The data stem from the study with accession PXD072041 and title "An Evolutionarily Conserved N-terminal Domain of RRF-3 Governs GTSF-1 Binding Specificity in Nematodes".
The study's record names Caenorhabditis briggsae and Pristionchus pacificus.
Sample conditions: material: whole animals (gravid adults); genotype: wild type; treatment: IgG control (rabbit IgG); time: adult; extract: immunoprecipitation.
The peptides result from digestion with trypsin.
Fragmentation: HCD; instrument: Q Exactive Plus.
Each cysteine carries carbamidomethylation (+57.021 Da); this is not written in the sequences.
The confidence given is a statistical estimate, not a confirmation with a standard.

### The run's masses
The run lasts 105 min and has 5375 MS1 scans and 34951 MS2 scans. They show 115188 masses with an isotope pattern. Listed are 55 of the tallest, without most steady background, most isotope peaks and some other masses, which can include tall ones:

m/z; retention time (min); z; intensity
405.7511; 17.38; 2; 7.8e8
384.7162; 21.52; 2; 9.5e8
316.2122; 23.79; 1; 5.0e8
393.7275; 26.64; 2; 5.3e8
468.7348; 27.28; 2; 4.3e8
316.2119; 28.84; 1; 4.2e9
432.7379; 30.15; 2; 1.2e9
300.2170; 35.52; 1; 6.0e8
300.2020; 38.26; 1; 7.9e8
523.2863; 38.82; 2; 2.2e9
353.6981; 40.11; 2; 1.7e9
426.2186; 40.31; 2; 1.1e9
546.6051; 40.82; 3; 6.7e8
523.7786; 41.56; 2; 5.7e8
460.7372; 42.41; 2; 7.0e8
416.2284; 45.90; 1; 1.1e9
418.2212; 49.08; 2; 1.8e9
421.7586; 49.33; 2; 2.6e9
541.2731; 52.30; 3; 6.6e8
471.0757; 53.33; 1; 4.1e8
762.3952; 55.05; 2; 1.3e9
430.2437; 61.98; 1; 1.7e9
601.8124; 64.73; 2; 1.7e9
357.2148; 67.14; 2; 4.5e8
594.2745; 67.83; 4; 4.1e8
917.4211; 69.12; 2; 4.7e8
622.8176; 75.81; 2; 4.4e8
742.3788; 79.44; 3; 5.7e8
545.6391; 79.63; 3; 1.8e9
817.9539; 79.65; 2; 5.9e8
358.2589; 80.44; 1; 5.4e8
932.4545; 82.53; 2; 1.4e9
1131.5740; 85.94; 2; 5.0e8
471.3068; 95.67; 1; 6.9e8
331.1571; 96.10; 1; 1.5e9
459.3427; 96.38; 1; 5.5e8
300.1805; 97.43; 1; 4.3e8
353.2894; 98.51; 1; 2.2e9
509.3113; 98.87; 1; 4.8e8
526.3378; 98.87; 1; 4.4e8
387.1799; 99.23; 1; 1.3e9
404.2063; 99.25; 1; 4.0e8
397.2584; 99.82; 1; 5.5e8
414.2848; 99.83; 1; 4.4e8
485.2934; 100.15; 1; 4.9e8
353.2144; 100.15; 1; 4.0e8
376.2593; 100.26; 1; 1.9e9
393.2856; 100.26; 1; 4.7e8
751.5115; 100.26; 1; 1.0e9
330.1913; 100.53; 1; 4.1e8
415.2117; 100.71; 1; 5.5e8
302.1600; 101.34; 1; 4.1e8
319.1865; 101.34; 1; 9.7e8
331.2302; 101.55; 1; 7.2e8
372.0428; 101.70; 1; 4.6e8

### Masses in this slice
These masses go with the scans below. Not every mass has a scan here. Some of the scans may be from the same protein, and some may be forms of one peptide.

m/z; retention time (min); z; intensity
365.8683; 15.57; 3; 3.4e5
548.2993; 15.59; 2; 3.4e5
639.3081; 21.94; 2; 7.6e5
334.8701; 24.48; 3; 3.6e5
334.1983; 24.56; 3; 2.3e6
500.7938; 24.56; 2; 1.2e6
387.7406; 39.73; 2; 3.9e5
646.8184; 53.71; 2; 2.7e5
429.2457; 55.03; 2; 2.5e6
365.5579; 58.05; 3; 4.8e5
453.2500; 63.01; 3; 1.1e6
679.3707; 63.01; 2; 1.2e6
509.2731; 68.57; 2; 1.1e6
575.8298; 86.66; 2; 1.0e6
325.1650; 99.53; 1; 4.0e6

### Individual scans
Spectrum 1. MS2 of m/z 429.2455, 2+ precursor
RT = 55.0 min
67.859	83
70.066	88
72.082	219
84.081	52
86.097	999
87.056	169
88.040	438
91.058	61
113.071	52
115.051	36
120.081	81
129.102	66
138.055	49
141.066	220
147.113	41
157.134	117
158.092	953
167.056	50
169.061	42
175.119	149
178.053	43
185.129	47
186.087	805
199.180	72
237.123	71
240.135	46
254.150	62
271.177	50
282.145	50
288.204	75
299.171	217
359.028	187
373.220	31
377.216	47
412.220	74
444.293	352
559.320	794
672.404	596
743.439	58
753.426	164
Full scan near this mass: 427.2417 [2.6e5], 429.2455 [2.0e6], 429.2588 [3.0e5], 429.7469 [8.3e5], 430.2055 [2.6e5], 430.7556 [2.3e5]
Ions assigned: 72.082 (Imm-V) | 86.097 (Imm-L/I) | 87.056 (a1+) | 88.040 (Imm-D) | 157.134 (AI-CO internal) | 158.092 (a2+) | 169.061 (b2-NH3+) | 175.119 (y1+) | 185.129 (AI internal) | 186.087 (b2+) | 271.177 (a3+) | 282.145 (b3-NH3+) | 288.204 (y2+) | 299.171 (b3+) | 444.293 (y4+) | 559.320 (y5+) | 672.404 (y6+) | 743.439 (y7+)
Likeliest peptide: NAIDGVLR
Probability correct: 99%
Source protein: Mitochondrial carrier protein (WBGene00098756, A0A454Y123, Pristionchus pacificus)

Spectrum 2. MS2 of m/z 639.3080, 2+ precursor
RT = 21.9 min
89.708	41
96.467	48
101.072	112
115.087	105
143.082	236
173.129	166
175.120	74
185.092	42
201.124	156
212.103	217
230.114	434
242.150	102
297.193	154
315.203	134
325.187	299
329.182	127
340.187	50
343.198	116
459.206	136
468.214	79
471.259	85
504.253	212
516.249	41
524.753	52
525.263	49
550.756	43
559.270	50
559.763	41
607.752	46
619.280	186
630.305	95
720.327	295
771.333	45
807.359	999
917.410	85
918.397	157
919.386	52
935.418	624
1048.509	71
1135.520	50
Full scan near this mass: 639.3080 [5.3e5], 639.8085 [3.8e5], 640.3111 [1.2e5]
Ions assigned: 101.072 (Imm-Q) | 115.087 (a2+) | 143.082 (b2+) | 173.129 (SL-CO internal) | 175.120 (y1+) | 201.124 (SL internal) | 212.103 (b3-H2O+) | 230.114 (b3+) | 242.150 (LQ internal) | 315.203 (a4+) | 325.187 (b4-H2O+) | 329.182 (SLQ internal) | 343.198 (b4+) | 459.206 (y9-H2O++) | 468.214 (y9++) | 471.259 (b5+) | 504.253 (y5+) | 524.753 (y10++) | 559.270 (y11-H2O++) | 559.763 (y11-NH3++) | 619.280 (y6+) | 630.305 (parent-H2O++) | 720.327 (y7+) | 807.359 (y8+) | 917.410 (y9-H2O+) | 918.397 (y9-NH3+) | 935.418 (y9+) | 1048.509 (y10+)
Likeliest peptide: AASLQSTDGSNAR
Probability correct: 99%
Source protein: Signal recognition particle receptor subunit beta (WBGene00097604, A0A2A6CG70, Pristionchus pacificus)

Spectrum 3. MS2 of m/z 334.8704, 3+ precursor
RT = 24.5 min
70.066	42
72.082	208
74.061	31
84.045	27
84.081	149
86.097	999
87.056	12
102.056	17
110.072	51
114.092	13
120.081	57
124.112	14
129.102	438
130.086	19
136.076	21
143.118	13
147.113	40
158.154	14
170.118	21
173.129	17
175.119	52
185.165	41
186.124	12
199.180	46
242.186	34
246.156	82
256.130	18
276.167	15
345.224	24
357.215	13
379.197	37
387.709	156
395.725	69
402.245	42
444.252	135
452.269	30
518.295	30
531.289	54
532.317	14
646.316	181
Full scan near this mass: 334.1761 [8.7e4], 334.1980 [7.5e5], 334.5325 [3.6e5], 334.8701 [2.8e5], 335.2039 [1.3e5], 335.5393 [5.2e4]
Ions assigned: 72.082 (Imm-V) | 84.045 (Imm-E-H2O) | 84.081 (Imm-K-NH3) | 86.097 (Imm-L/I) | 102.056 (Imm-E) | 175.119 (y1+) | 199.180 (a2+) | 242.186 (LK internal) | 246.156 (y2+) | 345.224 (y3+) | 357.215 (LKD internal) | 379.197 (y7-NH3++) | 387.709 (y7++) | 402.245 (y4+) | 444.252 (y8++) | 531.289 (y5+) | 646.316 (y6+)
Likeliest peptide: ILKDEGVAR as its M+2 isotope
Probability correct: 90%
Source protein: Mitochondrial carrier protein (WBGene00098756, A0A454Y123, Pristionchus pacificus)

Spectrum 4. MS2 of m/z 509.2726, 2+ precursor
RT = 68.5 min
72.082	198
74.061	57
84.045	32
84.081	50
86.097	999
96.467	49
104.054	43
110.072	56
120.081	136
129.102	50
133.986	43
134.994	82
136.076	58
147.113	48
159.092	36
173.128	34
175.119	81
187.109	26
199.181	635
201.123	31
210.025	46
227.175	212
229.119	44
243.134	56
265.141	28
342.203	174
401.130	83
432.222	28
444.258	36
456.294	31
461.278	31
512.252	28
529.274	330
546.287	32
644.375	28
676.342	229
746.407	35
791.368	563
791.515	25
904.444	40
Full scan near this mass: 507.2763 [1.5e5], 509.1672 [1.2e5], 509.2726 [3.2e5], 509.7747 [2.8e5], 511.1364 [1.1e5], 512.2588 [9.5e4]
Ions assigned: 84.045 (Imm-E-H2O) | 86.097 (Imm-L/I) | 120.081 (Imm-F) | 175.119 (y1+) | 199.181 (a2+) | 201.123 (ID-CO internal) | 227.175 (b2+) | 229.119 (ID internal) | 265.141 (y5++) | 342.203 (b3+) | 432.222 (y4+) | 512.252 (y5-NH3+) | 529.274 (y5+) | 676.342 (y6+) | 791.368 (y7+)
Likeliest peptide: LIDFPGAER
Probability correct: 95%
Source protein: Signal recognition particle receptor subunit beta (WBGene00097604, A0A2A6CG70, Pristionchus pacificus)

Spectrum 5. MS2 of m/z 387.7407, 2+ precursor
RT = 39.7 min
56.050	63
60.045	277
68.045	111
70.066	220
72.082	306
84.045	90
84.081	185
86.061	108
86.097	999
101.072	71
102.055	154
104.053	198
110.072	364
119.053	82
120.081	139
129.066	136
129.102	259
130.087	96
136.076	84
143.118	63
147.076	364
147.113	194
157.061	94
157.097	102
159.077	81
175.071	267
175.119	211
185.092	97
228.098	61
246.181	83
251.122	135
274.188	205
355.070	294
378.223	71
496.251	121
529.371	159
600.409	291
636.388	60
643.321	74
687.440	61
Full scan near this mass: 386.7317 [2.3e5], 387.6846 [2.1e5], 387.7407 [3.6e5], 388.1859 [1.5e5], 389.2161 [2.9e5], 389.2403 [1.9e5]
Ions assigned: 60.045 (a1+) | 72.082 (Imm-V) | 84.081 (Imm-K-NH3) | 86.097 (Imm-L/I) | 101.072 (AG-CO internal) | 129.066 (AG internal) | 129.102 (y1-H2O+) | 130.087 (y1-NH3+) | 147.076 (a2+) | 147.113 (y1+) | 157.061 (b2-H2O+) | 159.077 (SA internal) | 175.071 (b2+) | 228.098 (b3-H2O+) | 246.181 (y2+) | 529.371 (y5+) | 600.409 (y6+) | 687.440 (y7+)
Likeliest peptide: SSAGLLVK
Probability correct: 90%
Source protein: Eukaryotic translation initiation factor 2A (WBGene00118273, A0A2A6CZX1, Pristionchus pacificus)

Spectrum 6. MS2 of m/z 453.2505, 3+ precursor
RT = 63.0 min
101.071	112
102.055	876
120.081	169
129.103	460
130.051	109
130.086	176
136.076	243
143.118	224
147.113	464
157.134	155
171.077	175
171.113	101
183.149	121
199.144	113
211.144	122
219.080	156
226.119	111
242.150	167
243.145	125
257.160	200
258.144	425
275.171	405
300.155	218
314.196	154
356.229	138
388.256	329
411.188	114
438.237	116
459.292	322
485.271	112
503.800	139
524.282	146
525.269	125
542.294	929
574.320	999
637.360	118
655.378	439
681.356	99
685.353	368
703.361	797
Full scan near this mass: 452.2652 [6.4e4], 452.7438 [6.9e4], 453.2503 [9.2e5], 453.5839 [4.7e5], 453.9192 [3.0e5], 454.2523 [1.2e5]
Ions assigned: 101.071 (Imm-Q) | 102.055 (Imm-E) | 129.103 (y1-H2O+) | 130.086 (y1-NH3+) | 143.118 (GL-CO internal) | 147.113 (y1+) | 171.113 (GL internal) | 226.119 (b2-NH3+) | 242.150 (LQ internal) | 243.145 (b2+) | 257.160 (y2-H2O+) | 258.144 (y2-NH3+) | 275.171 (y2+) | 300.155 (LEG internal) | 356.229 (b3+) | 388.256 (y3+) | 459.292 (y4+) | 485.271 (b4+) | 524.282 (b5-H2O+) | 525.269 (b5-NH3+) | 542.294 (b5+) | 574.320 (y5+) | 655.378 (b6+) | 685.353 (y6-H2O+) | 703.361 (y6+)
Likeliest peptide: NKLEGLEDALQK
Probability correct: 99%
Source protein: Keratin, type II cytoskeletal 6A (KRT6A, P02538, Homo sapiens) (or a close relative), a common contaminant

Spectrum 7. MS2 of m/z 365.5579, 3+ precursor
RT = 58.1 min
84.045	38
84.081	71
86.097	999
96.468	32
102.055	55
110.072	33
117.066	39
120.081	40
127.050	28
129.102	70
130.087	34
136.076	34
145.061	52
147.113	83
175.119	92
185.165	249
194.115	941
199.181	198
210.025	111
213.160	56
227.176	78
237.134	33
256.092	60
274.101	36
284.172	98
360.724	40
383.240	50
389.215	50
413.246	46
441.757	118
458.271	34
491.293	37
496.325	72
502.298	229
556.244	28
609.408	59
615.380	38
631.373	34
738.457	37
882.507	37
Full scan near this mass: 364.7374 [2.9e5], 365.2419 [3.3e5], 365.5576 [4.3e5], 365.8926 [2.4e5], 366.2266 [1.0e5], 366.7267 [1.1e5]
Ions assigned: 84.045 (Imm-E-H2O) | 84.081 (Imm-K-NH3) | 86.097 (Imm-L/I) | 102.055 (Imm-E) | 110.072 (Imm-H) | 117.066 (GS-CO internal) | 127.050 (GS-H2O internal) | 129.102 (y1-H2O+) | 130.087 (y1-NH3+) | 145.061 (GS internal) | 147.113 (y1+) | 185.165 (a2+) | 199.181 (LL-CO internal) | 213.160 (b2+) | 227.176 (LL internal) | 237.134 (VH internal) | 256.092 (GSE-H2O internal) | 274.101 (GSE internal) | 284.172 (y2+) | 360.724 (y6-H2O++) | 383.240 (y3+) | 413.246 (y7++) | 441.757 (y8++) | 491.293 (y9++) | 496.325 (y4+) | 609.408 (y5+) | 738.457 (y6+) | 882.507 (y8+)
Likeliest peptide: LVGSELLVHK
Probability correct: 99%
Source protein: Eukaryotic translation initiation factor 2A (WBGene00118273, A0A2A6CZX1, Pristionchus pacificus)

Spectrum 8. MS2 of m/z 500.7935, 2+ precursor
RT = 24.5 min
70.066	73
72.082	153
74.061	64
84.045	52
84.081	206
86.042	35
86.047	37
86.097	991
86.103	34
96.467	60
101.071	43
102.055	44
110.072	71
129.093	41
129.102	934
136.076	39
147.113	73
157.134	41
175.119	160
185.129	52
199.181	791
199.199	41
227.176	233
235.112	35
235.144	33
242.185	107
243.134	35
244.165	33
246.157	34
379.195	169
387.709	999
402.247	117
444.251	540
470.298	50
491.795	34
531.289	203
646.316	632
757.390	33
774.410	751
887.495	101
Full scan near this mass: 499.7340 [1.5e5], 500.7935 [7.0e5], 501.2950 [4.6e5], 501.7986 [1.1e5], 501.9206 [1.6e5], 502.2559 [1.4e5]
Ions assigned: 72.082 (Imm-V) | 84.045 (Imm-E-H2O) | 84.081 (Imm-K-NH3) | 86.097 (Imm-L/I) | 102.055 (Imm-E) | 175.119 (y1+) | 199.181 (a2+) | 227.176 (b2+) | 242.185 (LK internal) | 246.157 (y2+) | 379.195 (y7-NH3++) | 387.709 (y7++) | 402.247 (y4+) | 444.251 (y8++) | 470.298 (b4+) | 531.289 (y5+) | 646.316 (y6+) | 757.390 (y7-NH3+) | 774.410 (y7+) | 887.495 (y8+)
Likeliest peptide: ILKDEGVAR
Probability correct: 99%
Source protein: Mitochondrial carrier protein (WBGene00098756, A0A454Y123, Pristionchus pacificus)

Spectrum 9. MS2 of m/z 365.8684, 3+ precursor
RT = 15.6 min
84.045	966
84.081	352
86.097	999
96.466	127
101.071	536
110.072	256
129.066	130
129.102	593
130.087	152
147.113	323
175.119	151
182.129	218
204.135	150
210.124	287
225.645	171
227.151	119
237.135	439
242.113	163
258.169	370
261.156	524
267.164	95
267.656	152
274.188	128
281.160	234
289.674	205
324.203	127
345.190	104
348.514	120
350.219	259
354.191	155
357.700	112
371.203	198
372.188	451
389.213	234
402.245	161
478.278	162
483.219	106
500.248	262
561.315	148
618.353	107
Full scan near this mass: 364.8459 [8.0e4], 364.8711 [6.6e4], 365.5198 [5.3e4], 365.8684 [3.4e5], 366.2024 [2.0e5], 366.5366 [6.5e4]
Ions assigned: 84.045 (Imm-Q-NH3) | 84.081 (Imm-K-NH3) | 86.097 (Imm-L/I) | 101.071 (Imm-Q) | 110.072 (Imm-H) | 129.102 (y1-H2O+) | 130.087 (y1-NH3+) | 147.113 (y1+) | 204.135 (y2+) | 237.135 (b2+) | 261.156 (y3+) | 281.160 (b5-H2O++) | 345.190 (b6-H2O++) | 350.219 (b3+) | 371.203 (y4-H2O+) | 372.188 (y4-NH3+) | 389.213 (y4+) | 478.278 (b4+) | 500.248 (y5-NH3+) | 561.315 (b5-H2O+)
Likeliest peptide: VHLQTQQGGK
Probability correct: 99%
Source protein: Mitochondrial carrier protein (WBGene00098756, A0A454Y123, Pristionchus pacificus)

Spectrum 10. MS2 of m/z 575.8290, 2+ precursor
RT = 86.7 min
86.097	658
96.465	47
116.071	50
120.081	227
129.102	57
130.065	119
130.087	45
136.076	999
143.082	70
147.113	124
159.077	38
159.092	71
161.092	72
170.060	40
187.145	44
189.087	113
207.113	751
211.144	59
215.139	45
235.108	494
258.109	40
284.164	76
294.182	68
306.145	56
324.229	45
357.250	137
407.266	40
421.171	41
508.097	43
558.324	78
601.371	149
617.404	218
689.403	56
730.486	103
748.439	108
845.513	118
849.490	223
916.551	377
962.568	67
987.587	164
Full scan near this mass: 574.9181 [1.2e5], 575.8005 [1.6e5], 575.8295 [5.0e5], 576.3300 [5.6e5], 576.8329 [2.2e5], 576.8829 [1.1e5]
Ions assigned: 86.097 (Imm-L/I) | 120.081 (Imm-F) | 129.102 (y1-H2O+) | 130.087 (y1-NH3+) | 136.076 (Imm-Y) | 143.082 (AA internal) | 147.113 (y1+) | 207.113 (a2+) | 211.144 (LP internal) | 235.108 (b2+) | 258.109 (AAD internal) | 294.182 (y2+) | 306.145 (b3+) | 324.229 (LPL internal) | 407.266 (y3+) | 421.171 (b4+) | 617.404 (y5+) | 730.486 (y6+) | 845.513 (y7+) | 916.551 (y8+) | 987.587 (y9+)
Likeliest peptide: YAADLPLLFK
Probability correct: 99%
Source protein: Amidase (WBGene00110475, A0A2A6BL65, Pristionchus pacificus)

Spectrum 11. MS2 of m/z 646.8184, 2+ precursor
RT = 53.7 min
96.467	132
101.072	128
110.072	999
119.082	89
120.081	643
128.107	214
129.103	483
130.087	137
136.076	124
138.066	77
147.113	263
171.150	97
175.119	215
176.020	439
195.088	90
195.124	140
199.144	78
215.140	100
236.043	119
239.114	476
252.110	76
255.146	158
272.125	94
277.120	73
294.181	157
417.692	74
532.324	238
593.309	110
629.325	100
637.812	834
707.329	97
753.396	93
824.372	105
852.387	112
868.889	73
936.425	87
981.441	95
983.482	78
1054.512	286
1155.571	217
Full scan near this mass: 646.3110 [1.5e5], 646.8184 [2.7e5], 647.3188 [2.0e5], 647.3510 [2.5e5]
Ions assigned: 110.072 (Imm-H) | 120.081 (Imm-F) | 129.103 (y1-H2O+) | 130.087 (y1-NH3+) | 147.113 (y1+) | 239.114 (b2+) | 294.181 (y2+) | 417.692 (b9-H2O++) | 637.812 (parent-H2O++) | 753.396 (y7+) | 852.387 (b9+) | 981.441 (b10-H2O+) | 983.482 (y9+) | 1054.512 (y10+) | 1155.571 (y11+)
Likeliest peptide: HTAETGPSAFFK
Probability correct: 99%
Source protein: Mitochondrial carrier protein (WBGene00098756, A0A454Y123, Pristionchus pacificus)

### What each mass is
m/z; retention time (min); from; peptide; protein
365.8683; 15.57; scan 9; VHLQTQQGGK; Mitochondrial carrier protein (A0A454Y123)
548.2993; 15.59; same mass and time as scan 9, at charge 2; VHLQTQQGGK; Mitochondrial carrier protein (A0A454Y123)
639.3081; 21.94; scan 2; AASLQSTDGSNAR; Signal recognition particle receptor subunit beta (A0A2A6CG70)
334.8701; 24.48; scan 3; ILKDEGVAR as its M+2 isotope; Mitochondrial carrier protein (A0A454Y123)
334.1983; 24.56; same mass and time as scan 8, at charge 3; ILKDEGVAR; Mitochondrial carrier protein (A0A454Y123)
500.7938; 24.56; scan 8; ILKDEGVAR; Mitochondrial carrier protein (A0A454Y123)
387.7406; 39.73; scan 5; SSAGLLVK; Eukaryotic translation initiation factor 2A (A0A2A6CZX1)
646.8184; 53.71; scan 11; HTAETGPSAFFK; Mitochondrial carrier protein (A0A454Y123)
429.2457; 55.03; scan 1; NAIDGVLR; Mitochondrial carrier protein (A0A454Y123)
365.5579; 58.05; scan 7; LVGSELLVHK; Eukaryotic translation initiation factor 2A (A0A2A6CZX1)
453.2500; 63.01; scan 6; NKLEGLEDALQK; KRT6A of Homo sapiens (or a close relative), a contaminant
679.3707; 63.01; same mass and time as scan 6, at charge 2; NKLEGLEDALQK; KRT6A of Homo sapiens (or a close relative), a contaminant
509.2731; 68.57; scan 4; LIDFPGAER; Signal recognition particle receptor subunit beta (A0A2A6CG70)
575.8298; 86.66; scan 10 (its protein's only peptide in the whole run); YAADLPLLFK; Amidase (A0A2A6BL65) (rests on one peptide)
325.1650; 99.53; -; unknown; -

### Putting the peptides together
- Scans 1, 3, 8, 9 and 11: 4 peptides of Mitochondrial carrier protein (WBGene00098756, A0A454Y123, Pristionchus pacificus). These scans cover residues 32-41, 142-158 and 243-254 of its 288 residues.
- Scans 2 and 4: 2 peptides of Signal recognition particle receptor subunit beta (WBGene00097604, A0A2A6CG70, Pristionchus pacificus). These scans cover residues 91-99 and 179-191 of its 239 residues.
- Scans 5 and 7: 2 peptides of Eukaryotic translation initiation factor 2A (WBGene00118273, A0A2A6CZX1, Pristionchus pacificus). These scans cover residues 168-177 and 456-463 of its 1104 residues.